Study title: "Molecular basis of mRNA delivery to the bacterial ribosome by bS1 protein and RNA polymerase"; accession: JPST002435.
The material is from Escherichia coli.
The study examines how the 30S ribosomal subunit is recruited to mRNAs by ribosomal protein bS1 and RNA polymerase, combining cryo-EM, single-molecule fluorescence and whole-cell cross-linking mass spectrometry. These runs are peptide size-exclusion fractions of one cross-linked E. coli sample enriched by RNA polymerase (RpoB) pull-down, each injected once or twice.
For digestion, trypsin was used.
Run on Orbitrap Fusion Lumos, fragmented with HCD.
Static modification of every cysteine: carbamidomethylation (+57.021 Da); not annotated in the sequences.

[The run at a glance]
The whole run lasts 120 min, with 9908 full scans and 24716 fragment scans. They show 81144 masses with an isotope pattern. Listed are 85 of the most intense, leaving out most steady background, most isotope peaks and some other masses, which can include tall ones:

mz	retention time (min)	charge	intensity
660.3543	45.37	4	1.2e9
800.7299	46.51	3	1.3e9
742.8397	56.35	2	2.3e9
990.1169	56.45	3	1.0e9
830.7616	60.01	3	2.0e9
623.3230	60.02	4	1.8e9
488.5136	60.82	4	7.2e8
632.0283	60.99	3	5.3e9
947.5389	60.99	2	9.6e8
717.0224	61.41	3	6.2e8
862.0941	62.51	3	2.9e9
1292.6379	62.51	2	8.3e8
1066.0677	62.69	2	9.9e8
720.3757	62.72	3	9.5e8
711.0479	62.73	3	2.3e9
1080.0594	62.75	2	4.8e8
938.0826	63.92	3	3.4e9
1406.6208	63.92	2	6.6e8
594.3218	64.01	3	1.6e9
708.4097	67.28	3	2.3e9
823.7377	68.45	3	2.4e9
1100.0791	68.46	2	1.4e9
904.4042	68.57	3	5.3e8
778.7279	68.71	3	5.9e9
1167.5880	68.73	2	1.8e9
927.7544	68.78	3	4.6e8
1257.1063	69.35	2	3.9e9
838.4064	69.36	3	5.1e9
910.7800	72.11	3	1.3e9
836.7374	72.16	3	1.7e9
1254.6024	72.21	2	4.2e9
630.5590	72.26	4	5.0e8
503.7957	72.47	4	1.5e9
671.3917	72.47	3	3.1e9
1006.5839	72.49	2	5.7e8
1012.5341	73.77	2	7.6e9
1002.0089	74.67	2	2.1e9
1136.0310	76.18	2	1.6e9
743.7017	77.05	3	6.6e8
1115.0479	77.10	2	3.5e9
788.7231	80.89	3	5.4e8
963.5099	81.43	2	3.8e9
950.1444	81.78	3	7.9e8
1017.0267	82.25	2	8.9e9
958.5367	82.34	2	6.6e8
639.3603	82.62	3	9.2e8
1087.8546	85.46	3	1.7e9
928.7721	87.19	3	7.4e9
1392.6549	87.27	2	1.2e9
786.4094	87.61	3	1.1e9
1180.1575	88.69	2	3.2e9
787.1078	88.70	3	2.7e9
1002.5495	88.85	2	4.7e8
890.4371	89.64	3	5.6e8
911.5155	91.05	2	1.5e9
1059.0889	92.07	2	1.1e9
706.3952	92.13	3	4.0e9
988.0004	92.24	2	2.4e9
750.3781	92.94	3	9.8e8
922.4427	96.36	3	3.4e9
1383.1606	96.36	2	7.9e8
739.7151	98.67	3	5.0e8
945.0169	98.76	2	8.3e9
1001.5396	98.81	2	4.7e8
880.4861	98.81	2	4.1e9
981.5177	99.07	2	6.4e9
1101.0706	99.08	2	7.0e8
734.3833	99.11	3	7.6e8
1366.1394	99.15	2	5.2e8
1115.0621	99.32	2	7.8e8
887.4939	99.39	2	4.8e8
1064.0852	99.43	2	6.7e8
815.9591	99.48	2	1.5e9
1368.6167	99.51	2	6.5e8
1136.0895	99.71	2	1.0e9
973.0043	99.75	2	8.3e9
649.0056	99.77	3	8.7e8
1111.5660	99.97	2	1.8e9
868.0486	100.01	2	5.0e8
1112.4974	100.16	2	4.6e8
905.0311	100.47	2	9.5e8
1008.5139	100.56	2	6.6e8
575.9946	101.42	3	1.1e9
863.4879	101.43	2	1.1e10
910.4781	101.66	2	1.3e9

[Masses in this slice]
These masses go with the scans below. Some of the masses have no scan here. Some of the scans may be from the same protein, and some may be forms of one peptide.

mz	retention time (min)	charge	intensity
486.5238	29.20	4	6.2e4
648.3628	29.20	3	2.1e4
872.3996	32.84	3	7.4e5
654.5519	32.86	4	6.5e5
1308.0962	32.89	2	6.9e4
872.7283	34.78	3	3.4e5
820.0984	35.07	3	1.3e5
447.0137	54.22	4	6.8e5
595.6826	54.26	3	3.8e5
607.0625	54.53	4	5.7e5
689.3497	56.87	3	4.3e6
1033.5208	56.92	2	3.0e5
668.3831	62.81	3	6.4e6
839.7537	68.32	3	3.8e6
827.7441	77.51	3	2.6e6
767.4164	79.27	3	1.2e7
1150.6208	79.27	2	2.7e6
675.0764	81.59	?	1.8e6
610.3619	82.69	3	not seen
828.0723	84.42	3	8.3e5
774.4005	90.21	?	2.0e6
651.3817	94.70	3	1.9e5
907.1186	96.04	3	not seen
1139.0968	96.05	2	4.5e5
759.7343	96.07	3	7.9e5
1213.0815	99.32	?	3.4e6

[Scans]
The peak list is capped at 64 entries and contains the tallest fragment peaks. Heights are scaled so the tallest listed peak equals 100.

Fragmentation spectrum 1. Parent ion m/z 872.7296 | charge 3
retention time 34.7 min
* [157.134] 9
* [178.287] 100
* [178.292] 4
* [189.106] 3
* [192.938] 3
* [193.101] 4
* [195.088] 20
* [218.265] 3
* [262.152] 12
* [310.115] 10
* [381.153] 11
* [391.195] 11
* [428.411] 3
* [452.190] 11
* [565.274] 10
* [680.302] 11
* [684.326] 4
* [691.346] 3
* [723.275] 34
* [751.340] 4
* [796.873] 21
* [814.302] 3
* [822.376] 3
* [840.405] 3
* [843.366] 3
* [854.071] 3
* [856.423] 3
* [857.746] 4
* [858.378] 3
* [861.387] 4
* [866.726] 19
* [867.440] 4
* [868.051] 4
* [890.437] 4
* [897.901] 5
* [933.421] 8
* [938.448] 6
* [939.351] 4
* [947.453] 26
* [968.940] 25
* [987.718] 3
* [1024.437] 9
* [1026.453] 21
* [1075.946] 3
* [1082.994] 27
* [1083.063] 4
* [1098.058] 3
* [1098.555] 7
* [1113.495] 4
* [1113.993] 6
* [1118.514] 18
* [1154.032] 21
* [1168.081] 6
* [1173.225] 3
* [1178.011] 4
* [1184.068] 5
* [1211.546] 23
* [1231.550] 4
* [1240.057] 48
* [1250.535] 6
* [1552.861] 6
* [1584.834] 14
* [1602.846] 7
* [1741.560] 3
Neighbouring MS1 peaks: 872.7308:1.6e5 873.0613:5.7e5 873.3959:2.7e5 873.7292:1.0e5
Marked peaks:
262.152	y2 +SR
391.195	y3 +E
723.275	y6 +GCD
939.351	y8 +TN(deam)
1250.535	y11 +PLT
796.873	y14^2 +SVR
897.901	y16^2 +SD
933.421	y17^2 +A
968.940	y18^2 +A
1026.453	y19^2 +D
1082.994	y20^2 +L
1118.514	y21^2 +A
1154.032	y22^2 +A
1211.546	y23^2 +D
1240.057	y24^2 +G
195.088	b2 +HG
310.115	b3 +D
381.153	b4 +A
452.190	b5 +A
565.274	b6 +L
680.302	b7 +D
751.340	b8 +A
822.376	b9 +A
1024.437	b11 +SD
947.453	b19^2
1113.495	b22^2 +GCD
1178.011	b23^2 +E
1231.550	y24-NH3^2
938.448	b19-H2O^2
866.726	p-H2O^3
1113.993	b22^2 M+1
Sequence: HGDAALDAASDSVRPLTTN(deam)GCDESR
Conf.: probable, 95%

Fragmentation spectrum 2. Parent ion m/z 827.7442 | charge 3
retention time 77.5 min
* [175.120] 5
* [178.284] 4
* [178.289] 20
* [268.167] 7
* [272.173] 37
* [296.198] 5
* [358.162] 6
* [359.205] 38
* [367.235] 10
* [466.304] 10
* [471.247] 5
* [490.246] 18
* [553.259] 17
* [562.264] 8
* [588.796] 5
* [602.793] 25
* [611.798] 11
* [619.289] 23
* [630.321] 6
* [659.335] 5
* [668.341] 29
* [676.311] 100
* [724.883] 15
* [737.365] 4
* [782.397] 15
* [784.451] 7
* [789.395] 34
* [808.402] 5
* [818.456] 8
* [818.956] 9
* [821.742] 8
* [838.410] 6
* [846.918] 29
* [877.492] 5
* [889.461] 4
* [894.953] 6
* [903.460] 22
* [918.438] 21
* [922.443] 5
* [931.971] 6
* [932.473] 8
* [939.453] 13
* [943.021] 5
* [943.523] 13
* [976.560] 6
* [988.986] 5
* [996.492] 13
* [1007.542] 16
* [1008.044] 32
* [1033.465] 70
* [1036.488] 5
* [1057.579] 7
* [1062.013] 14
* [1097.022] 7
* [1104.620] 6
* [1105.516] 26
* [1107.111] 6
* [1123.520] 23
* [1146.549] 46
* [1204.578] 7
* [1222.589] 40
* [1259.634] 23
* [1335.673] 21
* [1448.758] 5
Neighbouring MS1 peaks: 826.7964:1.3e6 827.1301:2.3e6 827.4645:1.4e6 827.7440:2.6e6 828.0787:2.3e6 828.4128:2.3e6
Marked peaks:
175.120	y1 +R
272.173	y2 +P
359.205	y3 +S
490.246	y4 +M
619.289	y5 +E
676.311	y6 +G
789.395	y7 +I
918.438	y8 +E
1033.465	y9 +D
1146.549	y10 +L
1259.634	y11 +L
630.321	y11^2
737.365	b6
808.402	b7 +A
922.443	b8 +N
1036.488	b10 +GG
1123.520	b11 +S
562.264	b11^2
1222.589	b12 +V
611.798	b12^2
1335.673	b13 +L
668.341	b13^2
1448.758	b14 +L
724.883	b14^2
782.397	b15^2 +D
846.918	b16^2 +E
903.460	b17^2 +I
931.971	b18^2 +G
996.492	b19^2 +E
1062.013	b20^2 +M
553.259	b11-H2O^2
1204.578	b12-H2O
602.793	b12-H2O^2
659.335	b13-H2O^2
838.410	b16-NH3^2
894.953	b17-NH3^2
1097.022	b21-NH3^2
821.742	p-H2O^3
358.162	int(LDE)
471.247	int(LLDE)
932.473	b18^2 M+1
Sequence: KGFFEQANGGSVLLDEIGEMSPR
Conf.: secure, 99%

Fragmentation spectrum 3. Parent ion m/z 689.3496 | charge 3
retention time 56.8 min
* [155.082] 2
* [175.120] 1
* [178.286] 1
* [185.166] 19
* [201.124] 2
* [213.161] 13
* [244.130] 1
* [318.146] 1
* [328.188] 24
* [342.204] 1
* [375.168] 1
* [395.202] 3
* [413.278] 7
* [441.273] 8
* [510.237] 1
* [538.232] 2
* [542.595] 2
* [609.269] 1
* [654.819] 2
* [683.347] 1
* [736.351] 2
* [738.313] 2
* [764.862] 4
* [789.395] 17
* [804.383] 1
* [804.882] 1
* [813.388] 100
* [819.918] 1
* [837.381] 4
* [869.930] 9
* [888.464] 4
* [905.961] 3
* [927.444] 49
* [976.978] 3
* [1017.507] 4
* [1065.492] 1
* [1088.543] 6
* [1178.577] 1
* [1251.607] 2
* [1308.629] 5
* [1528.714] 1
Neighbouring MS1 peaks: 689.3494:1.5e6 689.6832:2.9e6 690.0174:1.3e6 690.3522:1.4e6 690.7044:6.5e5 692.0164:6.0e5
Marked peaks:
175.120	y1 +R
789.395	y6
395.202	y6^2
888.464	y7 +V
1017.507	y8 +E
1088.543	y9 +A
1251.607	y10 +Y
1308.629	y11 +G
654.819	y11^2
736.351	y12^2 +Y
1528.714	y13 +G
764.862	y13^2
813.388	y14^2 +P
869.930	y15^2 +L
927.444	y16^2 +D
976.978	y17^2 +V
213.161	b2 +LV
328.188	b3 +D
441.273	b4 +L
1178.577	b11
804.383	y14-H2O^2
804.882	y14-NH3^2
185.166	a2
413.278	a4
683.347	p-H2O^3
155.082	int(PG)
318.146	int(PGY)
375.168	int(PGYG)
538.232	int(PGYGY)
609.269	int(PGYGYA)
Sequence: LVDLPGYGYAEVPEEMKR
Conf.: secure, 99%

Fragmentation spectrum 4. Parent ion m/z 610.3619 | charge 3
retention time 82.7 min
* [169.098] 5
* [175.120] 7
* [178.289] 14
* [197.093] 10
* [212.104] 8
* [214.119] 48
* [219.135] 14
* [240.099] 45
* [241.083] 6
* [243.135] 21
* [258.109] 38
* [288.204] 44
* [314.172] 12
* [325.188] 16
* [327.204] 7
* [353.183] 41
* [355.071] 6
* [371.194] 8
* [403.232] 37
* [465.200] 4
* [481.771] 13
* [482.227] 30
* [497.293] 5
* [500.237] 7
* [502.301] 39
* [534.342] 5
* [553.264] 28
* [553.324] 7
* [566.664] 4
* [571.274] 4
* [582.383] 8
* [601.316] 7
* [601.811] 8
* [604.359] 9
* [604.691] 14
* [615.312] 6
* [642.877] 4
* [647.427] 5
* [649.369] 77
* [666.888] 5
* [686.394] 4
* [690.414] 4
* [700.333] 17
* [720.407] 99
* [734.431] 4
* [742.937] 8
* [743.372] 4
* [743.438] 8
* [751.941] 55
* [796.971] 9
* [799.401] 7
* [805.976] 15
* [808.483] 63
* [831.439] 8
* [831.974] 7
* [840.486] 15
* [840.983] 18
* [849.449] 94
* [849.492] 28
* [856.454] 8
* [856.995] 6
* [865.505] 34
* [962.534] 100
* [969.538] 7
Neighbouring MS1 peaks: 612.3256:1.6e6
Marked peaks:
219.135	y2 +SL
615.312	y6
743.372	y7 +Q
856.454	y8 +L
969.538	y9 +L
666.888	y12^2 +LHL
751.941	y14^2 +GL
808.483	y15^2 +I
865.505	y16^2 +N
214.119	b2 +VN
327.204	b3 +I
805.976	b15^2
849.492	b16^2 +S
742.937	y14-H2O^2
856.995	y16-NH3^2
197.093	b2-NH3
796.971	b15-H2O^2
840.486	b16-H2O^2
840.983	b16-NH3^2
604.359	p-H2O^3
604.691	p-NH3^3
743.438	y14-H2O^2 M+1
Sequence: VNIGLLHLLLQHTSASL
Conf.: secure, 99%

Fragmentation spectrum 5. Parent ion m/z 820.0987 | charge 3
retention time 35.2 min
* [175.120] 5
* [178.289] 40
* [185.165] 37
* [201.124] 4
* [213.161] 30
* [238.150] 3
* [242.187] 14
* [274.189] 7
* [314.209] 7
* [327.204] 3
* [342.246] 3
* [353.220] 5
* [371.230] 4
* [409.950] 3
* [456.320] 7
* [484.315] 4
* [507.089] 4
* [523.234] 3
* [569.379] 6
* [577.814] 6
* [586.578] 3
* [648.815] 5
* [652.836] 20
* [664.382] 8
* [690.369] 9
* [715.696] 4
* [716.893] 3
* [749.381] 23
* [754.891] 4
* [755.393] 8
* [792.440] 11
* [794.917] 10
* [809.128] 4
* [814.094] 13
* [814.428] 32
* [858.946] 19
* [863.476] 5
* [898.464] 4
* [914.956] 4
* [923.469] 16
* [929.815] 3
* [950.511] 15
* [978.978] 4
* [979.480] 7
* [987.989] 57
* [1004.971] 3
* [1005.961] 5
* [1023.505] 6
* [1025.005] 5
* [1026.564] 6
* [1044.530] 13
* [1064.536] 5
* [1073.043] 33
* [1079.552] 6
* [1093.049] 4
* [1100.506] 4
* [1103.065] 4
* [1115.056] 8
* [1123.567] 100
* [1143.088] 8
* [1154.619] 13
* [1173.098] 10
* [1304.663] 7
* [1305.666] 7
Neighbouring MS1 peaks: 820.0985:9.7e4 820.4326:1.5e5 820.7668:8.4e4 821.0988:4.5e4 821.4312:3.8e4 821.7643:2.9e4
Marked peaks:
175.120	y1 +R
274.189	y2 +V
664.382	y5 +QYV
792.440	y6 +Q
863.476	y7 +A
950.511	y8 +S
1079.552	y9 +E
1304.663	y11 +PQ
652.836	y11^2
794.917	y13^2 +RQ
858.946	y14^2 +Q
923.469	y15^2 +E
987.989	y16^2 +E
1044.530	y17^2 +I
1073.043	y18^2 +G
715.696	y18^3
1123.567	y19^2 +T
749.381	y19^3
1173.098	y20^2 +V
213.161	b2 +IV
314.209	b3 +T
371.230	b4 +G
484.315	b5 +I
1026.564	b9
1154.619	b10 +Q
577.814	b10^2
690.369	b12^2 +PQ
754.891	b13^2 +E
1093.049	b19^2
914.956	y15-NH3^2
978.978	y16-H2O^2
979.480	y16-NH3^2
1064.536	y18-NH3^2
1115.056	y19-NH3^2
353.220	b4-H2O
185.165	a2
456.320	a5
814.094	p-H2O^3
814.428	p-NH3^3
201.124	int(VT)
1305.666	y11 M+1
Sequence: IVTGIEEQRQPQESAQQYVVR
Conf.: secure, 99%

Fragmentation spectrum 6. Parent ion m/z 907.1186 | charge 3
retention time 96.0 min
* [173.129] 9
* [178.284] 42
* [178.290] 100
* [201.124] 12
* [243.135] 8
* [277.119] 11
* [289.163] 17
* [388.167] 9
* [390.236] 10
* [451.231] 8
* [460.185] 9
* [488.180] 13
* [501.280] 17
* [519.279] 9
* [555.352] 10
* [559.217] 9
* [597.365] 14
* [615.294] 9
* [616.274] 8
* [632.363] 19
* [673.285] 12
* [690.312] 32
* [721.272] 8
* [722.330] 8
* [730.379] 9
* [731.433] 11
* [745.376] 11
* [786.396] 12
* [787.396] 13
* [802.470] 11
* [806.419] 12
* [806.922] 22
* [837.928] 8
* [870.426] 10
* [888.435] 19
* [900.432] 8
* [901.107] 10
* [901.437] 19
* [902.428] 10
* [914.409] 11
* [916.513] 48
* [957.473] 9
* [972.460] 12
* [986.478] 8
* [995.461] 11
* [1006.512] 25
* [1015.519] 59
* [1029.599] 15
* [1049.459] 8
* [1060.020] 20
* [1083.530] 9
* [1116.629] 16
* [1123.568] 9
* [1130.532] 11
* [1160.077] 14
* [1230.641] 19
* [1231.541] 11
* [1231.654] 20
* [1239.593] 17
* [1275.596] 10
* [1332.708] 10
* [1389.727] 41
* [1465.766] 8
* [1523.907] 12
Marked peaks: -
Sequence: no confident match

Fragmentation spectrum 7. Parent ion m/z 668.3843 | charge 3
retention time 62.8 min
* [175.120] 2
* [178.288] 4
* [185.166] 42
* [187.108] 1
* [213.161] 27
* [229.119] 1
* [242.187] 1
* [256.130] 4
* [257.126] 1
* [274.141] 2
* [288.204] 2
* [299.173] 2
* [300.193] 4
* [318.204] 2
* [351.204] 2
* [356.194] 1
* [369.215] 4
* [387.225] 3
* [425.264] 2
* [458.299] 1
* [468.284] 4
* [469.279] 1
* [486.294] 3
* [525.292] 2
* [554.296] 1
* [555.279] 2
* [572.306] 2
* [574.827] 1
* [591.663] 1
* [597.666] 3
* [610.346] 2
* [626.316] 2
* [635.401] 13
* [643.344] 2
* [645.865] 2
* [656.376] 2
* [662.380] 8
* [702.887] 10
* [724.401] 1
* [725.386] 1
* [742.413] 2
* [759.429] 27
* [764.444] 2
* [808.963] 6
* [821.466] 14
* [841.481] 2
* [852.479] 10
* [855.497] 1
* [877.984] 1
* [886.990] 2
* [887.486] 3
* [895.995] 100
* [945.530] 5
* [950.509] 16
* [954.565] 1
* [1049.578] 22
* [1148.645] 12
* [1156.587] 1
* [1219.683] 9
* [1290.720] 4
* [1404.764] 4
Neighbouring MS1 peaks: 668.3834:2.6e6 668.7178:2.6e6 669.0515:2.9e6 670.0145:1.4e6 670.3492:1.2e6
Marked peaks:
175.120	y1 +R
288.204	y2 +L
425.264	y3 +H
635.401	y5 +PI
318.204	y5^2
764.444	y6 +E
821.466	y7 +G
950.509	y8 +E
1049.578	y9 +V
525.292	y9^2
1148.645	y10 +V
574.827	y10^2
1219.683	y11 +A
610.346	y11^2
1290.720	y12 +A
645.865	y12^2
1404.764	y13 +N
702.887	y13^2
759.429	y14^2 +L
808.963	y15^2 +V
852.479	y16^2 +S
895.995	y17^2 +S
597.666	y17^3
945.530	y18^2 +V
213.161	b2 +LV
300.193	b3 +S
387.225	b4 +S
486.294	b5 +V
855.497	b9
954.565	b10 +V
886.990	y17-H2O^2
887.486	y17-NH3^2
369.215	b4-H2O
468.284	b5-H2O
185.166	a2
458.299	a5
662.380	p-H2O^3
187.108	int(VS)
229.119	int(VE)
256.130	int(VSS-H2O)
257.126	int(NAA)
274.141	int(VSS)
299.173	int(LNA)
356.194	int(NAAV)
Sequence: LVSSVLNAAVVEGEPIHLR
Conf.: secure, 99%

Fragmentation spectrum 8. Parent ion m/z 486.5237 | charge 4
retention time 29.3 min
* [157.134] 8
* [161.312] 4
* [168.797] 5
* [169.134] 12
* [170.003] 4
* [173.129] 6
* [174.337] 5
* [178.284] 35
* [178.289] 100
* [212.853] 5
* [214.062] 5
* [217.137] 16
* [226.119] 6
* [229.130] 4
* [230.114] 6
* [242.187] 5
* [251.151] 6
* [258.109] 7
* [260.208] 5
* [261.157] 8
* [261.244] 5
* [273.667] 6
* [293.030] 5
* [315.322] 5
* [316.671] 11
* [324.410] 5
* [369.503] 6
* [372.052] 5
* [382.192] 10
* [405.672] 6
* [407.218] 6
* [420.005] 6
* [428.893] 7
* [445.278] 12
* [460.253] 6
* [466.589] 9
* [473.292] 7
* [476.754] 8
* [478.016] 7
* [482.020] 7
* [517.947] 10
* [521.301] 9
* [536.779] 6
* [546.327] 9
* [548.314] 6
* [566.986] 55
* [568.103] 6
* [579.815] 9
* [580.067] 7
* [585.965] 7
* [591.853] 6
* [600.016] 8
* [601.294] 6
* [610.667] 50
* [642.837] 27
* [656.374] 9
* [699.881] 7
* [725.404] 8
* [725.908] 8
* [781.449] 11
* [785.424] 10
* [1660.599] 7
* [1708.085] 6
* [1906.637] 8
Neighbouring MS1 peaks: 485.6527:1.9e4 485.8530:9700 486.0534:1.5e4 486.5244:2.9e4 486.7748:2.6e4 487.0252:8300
Marked peaks:
261.157	y2 +NK
445.278	y4 +AL
546.327	y5 +T
273.667	y5^2
591.853	y11^2
656.374	y12^2 +E
781.449	y14^2 +IH
521.301	y14^3
566.986	y15^3 +H
610.667	y16^3 +M
382.192	b3 +LMH
316.671	b5^2 +IH
642.837	b11^2
428.893	b11^3
466.589	b12^3 +L
785.424	b14^2 +TA
217.137	a2
482.020	p-H2O^4
Sequence: LMHIHENRPGVLTALNK
Conf.: secure, 99%

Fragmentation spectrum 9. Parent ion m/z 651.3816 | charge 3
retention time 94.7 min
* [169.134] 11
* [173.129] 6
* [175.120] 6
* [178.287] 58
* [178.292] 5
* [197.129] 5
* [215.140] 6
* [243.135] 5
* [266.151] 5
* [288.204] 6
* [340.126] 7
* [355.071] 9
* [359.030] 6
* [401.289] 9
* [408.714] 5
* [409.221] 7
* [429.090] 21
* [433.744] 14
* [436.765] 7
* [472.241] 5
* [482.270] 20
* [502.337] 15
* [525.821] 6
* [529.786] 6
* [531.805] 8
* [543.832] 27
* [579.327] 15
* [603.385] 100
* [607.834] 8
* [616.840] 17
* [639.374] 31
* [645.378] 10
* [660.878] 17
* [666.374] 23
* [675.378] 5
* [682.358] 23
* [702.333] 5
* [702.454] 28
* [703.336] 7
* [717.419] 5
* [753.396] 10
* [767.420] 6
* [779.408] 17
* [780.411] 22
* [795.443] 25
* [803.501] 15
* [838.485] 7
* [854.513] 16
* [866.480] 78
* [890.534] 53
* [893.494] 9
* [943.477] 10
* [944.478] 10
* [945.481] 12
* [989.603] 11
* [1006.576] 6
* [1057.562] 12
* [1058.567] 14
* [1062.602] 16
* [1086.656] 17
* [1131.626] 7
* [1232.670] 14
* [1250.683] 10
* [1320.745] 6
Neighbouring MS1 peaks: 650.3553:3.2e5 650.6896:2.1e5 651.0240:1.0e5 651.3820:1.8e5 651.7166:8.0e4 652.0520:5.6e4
Marked peaks:
175.120	y1 +R
288.204	y2 +I
401.289	y3 +L
502.337	y4 +T
603.385	y5 +T
702.454	y6 +V
803.501	y7 +T
890.534	y8 +S
989.603	y9 +V
1086.656	y10 +P
543.832	y10^2
682.358	b6
795.443	b7 +I
866.480	b8 +A
1062.602	b10 +PV
1250.683	b12 +ST
436.765	y8-H2O^2
1131.626	b11-H2O
1232.670	b12-H2O
838.485	a8
645.378	p-H2O^3
169.134	int(PV-CO)
197.129	int(PV)
215.140	int(TL)
Sequence: LPEGWVIAPVSTVTTLIR
Conf.: secure, 98%
Likely interfering peptide: KDLSEELQILEAGLFSR, 3+, precursor 650.02. Ions: y3 409.221, y5 579.327, b6 702.333, y7 779.408, b8 943.477

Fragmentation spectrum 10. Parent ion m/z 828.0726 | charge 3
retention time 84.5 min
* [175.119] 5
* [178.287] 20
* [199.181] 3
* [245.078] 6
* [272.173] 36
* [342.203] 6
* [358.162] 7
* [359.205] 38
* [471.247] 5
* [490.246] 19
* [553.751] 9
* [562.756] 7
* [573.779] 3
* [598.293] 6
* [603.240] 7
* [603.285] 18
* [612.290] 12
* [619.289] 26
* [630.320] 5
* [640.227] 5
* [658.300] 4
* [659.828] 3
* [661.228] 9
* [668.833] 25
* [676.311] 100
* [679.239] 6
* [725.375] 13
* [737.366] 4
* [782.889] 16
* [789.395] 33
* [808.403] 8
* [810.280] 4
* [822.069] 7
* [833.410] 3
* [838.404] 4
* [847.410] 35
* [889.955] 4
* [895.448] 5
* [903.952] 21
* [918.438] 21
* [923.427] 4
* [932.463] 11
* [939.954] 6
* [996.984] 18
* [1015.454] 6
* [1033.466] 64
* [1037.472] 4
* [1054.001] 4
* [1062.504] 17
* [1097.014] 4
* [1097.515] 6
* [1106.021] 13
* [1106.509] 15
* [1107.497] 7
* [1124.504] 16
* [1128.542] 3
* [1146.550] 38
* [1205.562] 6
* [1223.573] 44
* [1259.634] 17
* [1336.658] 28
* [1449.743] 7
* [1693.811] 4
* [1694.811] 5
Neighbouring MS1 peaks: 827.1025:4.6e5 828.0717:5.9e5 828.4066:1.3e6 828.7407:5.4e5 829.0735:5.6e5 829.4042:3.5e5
Compared with scan 2, this peptide measures about 0.99 Da heavier. Shared peaks include scan 2's y5, y6, y7, y8, y9, y10, y11 and y11^2. Moved by the same mass, divided by the ion's charge: that scan's b8 to 923.427, b10 to 1037.472, b11 to 1124.504, b11^2 to 562.756, b12 to 1223.573.
Marked peaks:
175.119	y1 +R
272.173	y2 +P
359.205	y3 +S
490.246	y4 +M
619.289	y5 +E
676.311	y6 +G
789.395	y7 +I
918.438	y8 +E
1033.466	y9 +D
1146.550	y10 +L
573.779	y10^2
1259.634	y11 +L
630.320	y11^2
737.366	b6
808.403	b7 +A
923.427	b8 +N(deam)
1037.472	b10 +GG
1124.504	b11 +S
562.756	b11^2
1223.573	b12 +V
612.290	b12^2
1336.658	b13 +L
668.833	b13^2
1449.743	b14 +L
725.375	b14^2
782.889	b15^2 +D
1693.811	b16 +E
847.410	b16^2
903.952	b17^2 +I
932.463	b18^2 +G
996.984	b19^2 +E
1062.504	b20^2 +M
1106.021	b21^2 +S
658.300	y6-H2O
1015.454	y9-H2O
1128.542	y10-H2O
553.751	b11-H2O^2
1205.562	b12-H2O
603.285	b12-H2O^2
659.828	b13-H2O^2
838.404	b16-H2O^2
1054.001	b20-NH3^2
1097.014	b21-H2O^2
1097.515	b21-NH3^2
822.069	p-H2O^3
245.078	int(DE)
342.203	int(LLD)
358.162	int(LDE)
471.247	int(LLDE)
1694.811	b16 M+1
Sequence: KGFFEQAN(deam)GGSVLLDEIGEMSPR
Conf.: secure, 99%

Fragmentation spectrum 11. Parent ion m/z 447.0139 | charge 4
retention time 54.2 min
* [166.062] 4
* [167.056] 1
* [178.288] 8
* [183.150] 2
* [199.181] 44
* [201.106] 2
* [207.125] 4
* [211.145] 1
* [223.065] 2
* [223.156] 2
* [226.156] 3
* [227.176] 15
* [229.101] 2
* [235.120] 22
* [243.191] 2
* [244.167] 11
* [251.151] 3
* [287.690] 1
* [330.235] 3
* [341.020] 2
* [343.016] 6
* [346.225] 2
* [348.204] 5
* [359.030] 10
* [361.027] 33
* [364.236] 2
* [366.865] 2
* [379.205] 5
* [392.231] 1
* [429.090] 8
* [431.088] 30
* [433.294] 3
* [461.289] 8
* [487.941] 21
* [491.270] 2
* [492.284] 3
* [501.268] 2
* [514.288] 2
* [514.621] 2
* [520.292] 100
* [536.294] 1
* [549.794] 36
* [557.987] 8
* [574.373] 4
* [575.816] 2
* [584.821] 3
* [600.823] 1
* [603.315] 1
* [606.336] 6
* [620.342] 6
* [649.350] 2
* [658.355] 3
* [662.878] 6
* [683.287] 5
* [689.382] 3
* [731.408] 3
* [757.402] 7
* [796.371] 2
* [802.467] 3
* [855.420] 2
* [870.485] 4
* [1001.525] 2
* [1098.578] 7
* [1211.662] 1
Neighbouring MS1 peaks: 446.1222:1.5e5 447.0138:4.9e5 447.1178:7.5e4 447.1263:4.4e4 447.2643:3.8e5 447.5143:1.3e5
Marked peaks:
244.167	y2 +PK
492.284	y4 +TF
620.342	y5 +Q
757.402	y6 +H
379.205	y6^2
870.485	y7 +L
1001.525	y8 +M
501.268	y8^2
1098.578	y9 +P
549.794	y9^2
366.865	y9^3
1211.662	y10 +I
606.336	y10^2
662.878	y11^2 +I
731.408	y12^2 +H
487.941	y12^3
520.292	y13^3 +P
557.987	y14^3 +L
227.176	b2 +LL
461.289	b4 +PH
574.373	b5 +I
287.690	b5^2
226.156	y2-H2O
603.315	y5-NH3
199.181	a2
433.294	a4
183.150	int(LP-CO)
201.106	int(PM-CO)
207.125	int(PH-CO)
211.145	int(LP)
223.156	int(HI-CO)
229.101	int(PM)
235.120	int(PH)
251.151	int(HI)
348.204	int(LPH)
364.236	int(HII)
689.382	int(PHIIPM)
Sequence: LLPHIIPMLHQTFPK
Conf.: secure, 99%

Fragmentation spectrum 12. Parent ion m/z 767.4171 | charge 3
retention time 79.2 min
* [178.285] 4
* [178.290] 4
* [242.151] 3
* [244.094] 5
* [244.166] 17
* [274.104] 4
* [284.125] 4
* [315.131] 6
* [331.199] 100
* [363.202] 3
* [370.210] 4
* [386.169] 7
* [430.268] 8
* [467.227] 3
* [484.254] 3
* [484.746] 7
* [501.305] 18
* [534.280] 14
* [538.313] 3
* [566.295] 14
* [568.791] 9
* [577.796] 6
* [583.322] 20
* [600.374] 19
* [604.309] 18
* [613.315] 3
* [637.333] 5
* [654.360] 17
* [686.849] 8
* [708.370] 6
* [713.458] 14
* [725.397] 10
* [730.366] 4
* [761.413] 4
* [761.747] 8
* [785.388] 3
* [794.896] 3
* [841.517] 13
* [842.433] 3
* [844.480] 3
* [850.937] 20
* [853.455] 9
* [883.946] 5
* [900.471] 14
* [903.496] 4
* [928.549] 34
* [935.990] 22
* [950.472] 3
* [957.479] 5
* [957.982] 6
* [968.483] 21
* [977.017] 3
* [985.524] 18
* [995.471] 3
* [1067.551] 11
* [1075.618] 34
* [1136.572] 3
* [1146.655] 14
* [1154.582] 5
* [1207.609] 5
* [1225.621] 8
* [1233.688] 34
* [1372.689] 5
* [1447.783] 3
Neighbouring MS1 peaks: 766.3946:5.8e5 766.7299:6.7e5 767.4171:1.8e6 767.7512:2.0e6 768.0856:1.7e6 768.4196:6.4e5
Marked peaks:
244.166	y2 +PK
331.199	y3 +S
430.268	y4 +V
501.305	y5 +A
600.374	y6 +V
713.458	y7 +I
841.517	y8 +Q
928.549	y9 +S
1075.618	y10 +F
538.313	y10^2
1146.655	y11 +A
1233.688	y12 +S
1447.783	y14 +DV
242.151	b2 +QL
370.210	b3 +Q
484.254	b4 +N
583.322	b5 +V
654.360	b6 +A
725.397	b7 +A
853.455	b8 +Q
968.483	b9 +D
1067.551	b10 +V
1154.582	b11 +S
1225.621	b12 +A
1372.689	b13 +F
467.227	b4-NH3
566.295	b5-NH3
637.333	b6-NH3
708.370	b7-NH3
950.472	b9-H2O
1136.572	b11-H2O
1207.609	b12-H2O
761.413	p-H2O^3
761.747	p-NH3^3
244.094	int(QD)
315.131	int(AQD)
386.169	int(AAQD)
Sequence: QLQNVAAQDVSAFSQIVAVSPK
Conf.: secure, 99%

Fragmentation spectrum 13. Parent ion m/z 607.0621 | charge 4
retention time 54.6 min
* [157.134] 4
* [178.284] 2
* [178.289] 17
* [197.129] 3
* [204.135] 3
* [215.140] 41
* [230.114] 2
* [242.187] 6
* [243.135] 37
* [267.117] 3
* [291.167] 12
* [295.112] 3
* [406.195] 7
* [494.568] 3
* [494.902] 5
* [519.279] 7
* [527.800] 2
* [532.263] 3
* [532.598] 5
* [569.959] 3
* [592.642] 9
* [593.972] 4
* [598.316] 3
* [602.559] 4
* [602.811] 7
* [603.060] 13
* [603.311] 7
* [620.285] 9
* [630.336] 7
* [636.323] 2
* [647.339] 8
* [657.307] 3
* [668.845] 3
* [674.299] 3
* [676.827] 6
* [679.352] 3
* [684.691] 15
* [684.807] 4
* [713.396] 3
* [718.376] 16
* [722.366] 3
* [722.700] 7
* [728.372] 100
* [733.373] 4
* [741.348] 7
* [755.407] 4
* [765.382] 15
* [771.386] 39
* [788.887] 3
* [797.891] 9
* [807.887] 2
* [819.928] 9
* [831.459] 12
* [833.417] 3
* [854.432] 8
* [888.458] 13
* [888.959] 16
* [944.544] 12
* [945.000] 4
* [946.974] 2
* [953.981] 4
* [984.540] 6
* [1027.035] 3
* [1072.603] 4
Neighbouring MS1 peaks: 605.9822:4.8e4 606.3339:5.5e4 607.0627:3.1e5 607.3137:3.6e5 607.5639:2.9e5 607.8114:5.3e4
Marked peaks:
204.135	y2 +GK
291.167	y3 +S
406.195	y4 +D
519.279	y5 +L
647.339	y6 +Q
718.376	y7 +A
831.459	y8 +L
944.544	y9 +L
1072.603	y10 +Q
755.407	y14^2
819.928	y15^2 +E
888.458	y16^2 +H
592.642	y16^3
945.000	y17^2 +L
630.336	y17^3
684.691	y18^3 +Y
728.372	y19^3 +M
771.386	y20^3 +E
243.135	b2 +LE
741.348	b12^2
494.568	b12^3
797.891	b13^2 +L
532.263	b13^3
854.432	b14^2 +L
569.959	b14^3
953.981	b16^2 +AQ
636.323	b16^3
527.800	y10-H2O^2
788.887	b13-H2O^2
215.140	a2
602.559	p-H2O^4
602.811	p-NH3^4
230.114	int(QT)
267.117	int(MY-CO)
295.112	int(MY)
494.902	b12^3 M+1
532.598	b13^3 M+1
603.060	p-NH3^4 M+1
603.311	p-NH3^4 M+2
888.959	y16^2 M+1
Sequence: LEMYLHEAQTHQLLAQLDSGK
Conf.: secure, 99%

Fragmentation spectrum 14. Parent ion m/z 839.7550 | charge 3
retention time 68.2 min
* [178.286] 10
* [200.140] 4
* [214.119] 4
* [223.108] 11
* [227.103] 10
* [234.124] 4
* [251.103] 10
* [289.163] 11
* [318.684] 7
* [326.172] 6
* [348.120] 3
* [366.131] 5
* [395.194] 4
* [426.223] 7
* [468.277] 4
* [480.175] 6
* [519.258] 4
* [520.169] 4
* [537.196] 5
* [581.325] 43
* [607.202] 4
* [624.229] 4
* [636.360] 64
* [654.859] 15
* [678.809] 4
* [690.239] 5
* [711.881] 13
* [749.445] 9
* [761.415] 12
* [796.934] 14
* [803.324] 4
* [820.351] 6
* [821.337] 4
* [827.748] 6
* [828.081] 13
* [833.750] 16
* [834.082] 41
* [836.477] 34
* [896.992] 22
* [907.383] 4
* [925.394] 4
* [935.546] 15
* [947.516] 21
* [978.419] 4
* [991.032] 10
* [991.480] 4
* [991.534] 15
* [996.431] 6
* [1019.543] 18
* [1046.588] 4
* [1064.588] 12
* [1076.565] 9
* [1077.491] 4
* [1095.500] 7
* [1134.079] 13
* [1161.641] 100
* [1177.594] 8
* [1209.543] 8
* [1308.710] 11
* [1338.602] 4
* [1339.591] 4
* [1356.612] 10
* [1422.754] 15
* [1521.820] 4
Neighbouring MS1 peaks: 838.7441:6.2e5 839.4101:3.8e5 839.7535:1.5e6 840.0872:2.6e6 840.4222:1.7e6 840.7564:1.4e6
Marked peaks:
289.163	y3 +GGR
426.223	y4 +H
636.360	y6 +PL
318.684	y6^2
749.445	y7 +L
836.477	y8 +S
935.546	y9 +V
468.277	y9^2
1064.588	y10 +E
1161.641	y11 +P
581.325	y11^2
1308.710	y12 +F
654.859	y12^2
1422.754	y13 +N
711.881	y13^2
1521.820	y14 +V
761.415	y14^2
796.934	y15^2 +A
896.992	y17^2 +LS
947.516	y18^2 +T
991.032	y19^2 +S
1019.543	y20^2 +G
1076.565	y21^2 +N
1134.079	y22^2 +D
1177.594	y23^2 +S
251.103	b2 +YS
366.131	b3 +D
480.175	b4 +N
537.196	b5 +G
624.229	b6 +S
925.394	b9 +TLS
996.431	b10 +A
1095.500	b11 +V
1209.543	b12 +N
1356.612	b13 +F
1046.588	y10-H2O
348.120	b3-H2O
520.169	b5-NH3
607.202	b6-NH3
820.351	b8-H2O
821.337	b8-NH3
907.383	b9-H2O
978.419	b10-H2O
1077.491	b11-H2O
1338.602	b13-H2O
1339.591	b13-NH3
223.108	a2
833.750	p-H2O^3
834.082	p-NH3^3
214.119	int(VN)
227.103	int(PE)
326.172	int(PEV)
991.534	y19^2 M+1
Sequence: YSDNGSTLSAVNFPEVSLPLHGGR
Conf.: secure, 99%

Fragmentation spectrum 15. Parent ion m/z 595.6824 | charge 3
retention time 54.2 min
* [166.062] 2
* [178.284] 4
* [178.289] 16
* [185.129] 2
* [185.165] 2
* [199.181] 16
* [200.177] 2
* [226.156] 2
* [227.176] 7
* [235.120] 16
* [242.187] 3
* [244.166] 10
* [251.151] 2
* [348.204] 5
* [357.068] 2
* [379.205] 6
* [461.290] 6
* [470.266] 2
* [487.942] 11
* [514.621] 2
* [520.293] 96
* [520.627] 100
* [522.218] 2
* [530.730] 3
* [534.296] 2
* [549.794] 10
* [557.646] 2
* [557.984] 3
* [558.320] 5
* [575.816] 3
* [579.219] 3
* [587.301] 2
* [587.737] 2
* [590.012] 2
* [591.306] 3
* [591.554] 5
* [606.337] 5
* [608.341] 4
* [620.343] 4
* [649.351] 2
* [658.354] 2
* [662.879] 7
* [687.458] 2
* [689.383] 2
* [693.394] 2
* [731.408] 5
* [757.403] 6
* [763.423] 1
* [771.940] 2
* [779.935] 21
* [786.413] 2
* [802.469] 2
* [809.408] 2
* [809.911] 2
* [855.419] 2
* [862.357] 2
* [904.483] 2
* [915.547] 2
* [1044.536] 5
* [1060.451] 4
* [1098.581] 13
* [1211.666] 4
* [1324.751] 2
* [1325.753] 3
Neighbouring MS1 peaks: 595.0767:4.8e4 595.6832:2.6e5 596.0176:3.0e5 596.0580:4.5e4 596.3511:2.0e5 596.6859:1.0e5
The same neutral mass as scan 11, in a different charge state and at about the same time. Recurring here: that scan's y9^2, y10, y10^2, y11^2, y12^2, y12^3, y13^3 and y14^3.
Marked peaks:
244.166	y2 +PK
620.343	y5 +QTF
757.403	y6 +H
379.205	y6^2
1098.581	y9 +PML
549.794	y9^2
1211.666	y10 +I
606.337	y10^2
1324.751	y11 +I
662.879	y11^2
731.408	y12^2 +H
487.942	y12^3
779.935	y13^2 +P
520.293	y13^3
557.984	y14^3 +L
227.176	b2 +LL
461.290	b4 +PH
687.458	b6 +II
915.547	b8 +PM
226.156	y2-H2O
199.181	a2
590.012	p-NH3^3
348.204	int(LPH)
689.383	int(PHIIPM)
520.627	y13^3 M+1
558.320	y14^3 M+1
1325.753	y11 M+1
Sequence: LLPHIIPMLHQTFPK
Conf.: secure, 99%

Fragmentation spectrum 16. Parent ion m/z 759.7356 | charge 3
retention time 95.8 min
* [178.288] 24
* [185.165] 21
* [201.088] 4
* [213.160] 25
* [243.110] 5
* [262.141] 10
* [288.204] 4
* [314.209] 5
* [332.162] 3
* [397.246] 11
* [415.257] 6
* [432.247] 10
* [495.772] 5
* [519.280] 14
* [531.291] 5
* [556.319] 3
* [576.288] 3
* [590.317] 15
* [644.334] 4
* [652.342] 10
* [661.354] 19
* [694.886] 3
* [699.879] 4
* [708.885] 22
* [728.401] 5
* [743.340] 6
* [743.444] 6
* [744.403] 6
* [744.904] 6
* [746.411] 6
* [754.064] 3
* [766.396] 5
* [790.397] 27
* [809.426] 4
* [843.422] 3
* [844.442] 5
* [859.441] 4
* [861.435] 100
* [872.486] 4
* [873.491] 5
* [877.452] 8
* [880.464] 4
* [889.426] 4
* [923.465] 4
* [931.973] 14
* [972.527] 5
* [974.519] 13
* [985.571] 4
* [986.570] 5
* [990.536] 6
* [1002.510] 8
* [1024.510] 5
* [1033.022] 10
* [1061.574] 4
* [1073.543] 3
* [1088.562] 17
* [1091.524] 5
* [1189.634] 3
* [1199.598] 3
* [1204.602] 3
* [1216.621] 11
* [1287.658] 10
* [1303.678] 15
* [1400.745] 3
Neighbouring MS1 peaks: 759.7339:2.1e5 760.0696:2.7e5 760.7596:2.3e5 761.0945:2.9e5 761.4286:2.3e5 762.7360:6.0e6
Marked peaks:
262.141	y2 +DK
432.247	y4 +GI
519.280	y5 +S
590.317	y6 +A
661.354	y7 +A
790.397	y8 +E
861.435	y9 +A
974.519	y10 +I
1088.562	y11 +N
1216.621	y12 +Q
1287.658	y13 +A
644.334	y13^2
1400.745	y14 +L
766.396	y15^2 +M
931.973	y18^2 +PAY
1033.022	y20^2 +TT
213.160	b2 +IV
314.209	b3 +T
415.257	b4 +T
746.411	b7 +PAY
877.452	b8 +M
990.536	b9 +L
1061.574	b10 +A
1189.634	b11 +Q
1303.678	b12 +N
843.422	y9-H2O
1199.598	y12-NH3
923.465	y18-NH3^2
1024.510	y20-NH3^2
1073.543	y21-H2O^2
397.246	b4-H2O
728.401	b7-H2O
859.441	b8-H2O
972.527	b9-H2O
185.165	a2
754.064	p-NH3^3
201.088	int(AE)
243.110	int(QN)
332.162	int(PAY)
576.288	int(PAYML)
Sequence: IVTTPAYMLAQNIAEAASGIDK
Conf.: secure, 99%

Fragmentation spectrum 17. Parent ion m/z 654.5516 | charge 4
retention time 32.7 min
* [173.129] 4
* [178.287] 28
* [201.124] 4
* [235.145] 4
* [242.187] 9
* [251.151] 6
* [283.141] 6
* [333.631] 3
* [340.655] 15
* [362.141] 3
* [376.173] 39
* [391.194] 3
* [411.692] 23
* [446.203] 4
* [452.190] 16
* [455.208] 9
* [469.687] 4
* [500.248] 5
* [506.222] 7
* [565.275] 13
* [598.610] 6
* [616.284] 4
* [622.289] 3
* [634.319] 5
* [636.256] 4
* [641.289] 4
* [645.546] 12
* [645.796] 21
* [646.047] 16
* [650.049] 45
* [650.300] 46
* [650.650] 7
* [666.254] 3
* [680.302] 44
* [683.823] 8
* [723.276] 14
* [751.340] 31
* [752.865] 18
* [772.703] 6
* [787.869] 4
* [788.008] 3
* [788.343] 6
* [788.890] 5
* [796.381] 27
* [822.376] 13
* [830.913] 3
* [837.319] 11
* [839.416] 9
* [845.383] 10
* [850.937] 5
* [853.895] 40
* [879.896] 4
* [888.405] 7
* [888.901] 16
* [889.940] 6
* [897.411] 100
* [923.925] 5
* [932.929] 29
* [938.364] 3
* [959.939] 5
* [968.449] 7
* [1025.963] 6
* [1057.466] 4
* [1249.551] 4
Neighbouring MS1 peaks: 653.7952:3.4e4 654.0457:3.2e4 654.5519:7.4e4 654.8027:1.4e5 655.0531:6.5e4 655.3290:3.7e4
Compared with scan 1, the neutral mass is about 0.99 Da lighter. The peaks in common include that scan's b5, b6, b7, b8, b9, y3 and y6. Moved by the same mass, divided by the ion's charge: that scan's y8 to 938.364, y11 to 1249.551, y14^2 to 796.381, y16^2 to 897.411, y17^2 to 932.929.
Marked peaks:
391.194	y3 +ESR
506.222	y4 +D
666.254	y5 +C
333.631	y5^2
723.276	y6 +G
362.141	y6^2
837.319	y7 +N
938.364	y8 +T
469.687	y8^2
1249.551	y11 +PLT
752.865	y13^2 +VR
796.381	y14^2 +S
853.895	y15^2 +D
897.411	y16^2 +S
598.610	y16^3
932.929	y17^2 +A
622.289	y17^3
968.449	y18^2 +A
1025.963	y19^2 +D
452.190	b5
565.275	b6 +L
283.141	b6^2
680.302	b7 +D
340.655	b7^2
751.340	b8 +A
376.173	b8^2
822.376	b9 +A
411.692	b9^2
455.208	b10^2 +S
683.823	b14^2
788.890	b16^2 +PL
839.416	b17^2 +T
889.940	b18^2 +T
650.650	b20^3 +NG
787.869	y14-NH3^2
845.383	y15-NH3^2
888.405	y16-H2O^2
888.901	y16-NH3^2
923.925	y17-H2O^2
959.939	y18-NH3^2
446.203	b10-H2O^2
650.049	p-H2O^4
650.300	p-NH3^4
Sequence: HGDAALDAASDSVRPLTTNGCDESR
Conf.: secure, 99%

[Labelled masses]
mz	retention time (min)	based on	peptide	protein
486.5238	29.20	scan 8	LMHIHENRPGVLTALNK	serA
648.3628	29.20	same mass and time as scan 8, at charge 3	LMHIHENRPGVLTALNK	serA
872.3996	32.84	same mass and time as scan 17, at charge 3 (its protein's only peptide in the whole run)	HGDAALDAASDSVRPLTTNGCDESR	sixA (rests on one peptide)
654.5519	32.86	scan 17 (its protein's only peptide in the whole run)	HGDAALDAASDSVRPLTTNGCDESR	sixA (rests on one peptide)
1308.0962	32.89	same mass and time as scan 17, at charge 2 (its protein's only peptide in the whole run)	HGDAALDAASDSVRPLTTNGCDESR	sixA (rests on one peptide)
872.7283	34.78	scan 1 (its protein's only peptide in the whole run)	HGDAALDAASDSVRPLTTN(deam)GCDESR	sixA (rests on one peptide)
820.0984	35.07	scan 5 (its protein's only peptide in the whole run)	IVTGIEEQRQPQESAQQYVVR	yhdE (rests on one peptide)
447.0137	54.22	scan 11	LLPHIIPMLHQTFPK	oxyR
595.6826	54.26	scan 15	LLPHIIPMLHQTFPK	oxyR
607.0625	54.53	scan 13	LEMYLHEAQTHQLLAQLDSGK	oxyR
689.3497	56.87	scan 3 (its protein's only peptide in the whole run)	LVDLPGYGYAEVPEEMKR	engB (rests on one peptide)
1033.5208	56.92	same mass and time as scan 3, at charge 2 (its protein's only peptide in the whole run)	LVDLPGYGYAEVPEEMKR	engB (rests on one peptide)
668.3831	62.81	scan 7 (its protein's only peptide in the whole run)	LVSSVLNAAVVEGEPIHLR	nhaR (rests on one peptide)
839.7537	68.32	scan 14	YSDNGSTLSAVNFPEVSLPLHGGR	serA
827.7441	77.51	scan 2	KGFFEQANGGSVLLDEIGEMSPR	tyrR
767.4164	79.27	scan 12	QLQNVAAQDVSAFSQIVAVSPK	tyrR
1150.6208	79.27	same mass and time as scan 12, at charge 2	QLQNVAAQDVSAFSQIVAVSPK	tyrR
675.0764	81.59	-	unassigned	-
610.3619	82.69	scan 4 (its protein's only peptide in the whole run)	VNIGLLHLLLQHTSASL	yjbQ (rests on one peptide)
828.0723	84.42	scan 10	KGFFEQAN(deam)GGSVLLDEIGEMSPR	tyrR
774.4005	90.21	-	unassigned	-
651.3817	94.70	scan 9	LPEGWVIAPVSTVTTLIR	hsdS
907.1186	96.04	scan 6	unassigned	-
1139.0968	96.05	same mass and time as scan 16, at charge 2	IVTTPAYMLAQNIAEAASGIDK	elbB
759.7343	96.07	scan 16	IVTTPAYMLAQNIAEAASGIDK	elbB
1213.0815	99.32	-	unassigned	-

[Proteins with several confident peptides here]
- Scans 2, 10 and 12: 2 peptides of HTH-type transcriptional regulatory protein TyrR (tyrR, P07604). These scans cover residues 191-212 and 284-306 of its 513 residues.
- Scans 8 and 14: 2 peptides of D-3-phosphoglycerate dehydrogenase (serA, P0A9T2). These scans cover residues 315-338 and 340-356 of its 410 residues.
- Scans 11, 13 and 15: 2 peptides of Hydrogen peroxide-inducible genes activator (oxyR, P0ACQ6). These scans cover residues 105-140 of its 305 residues.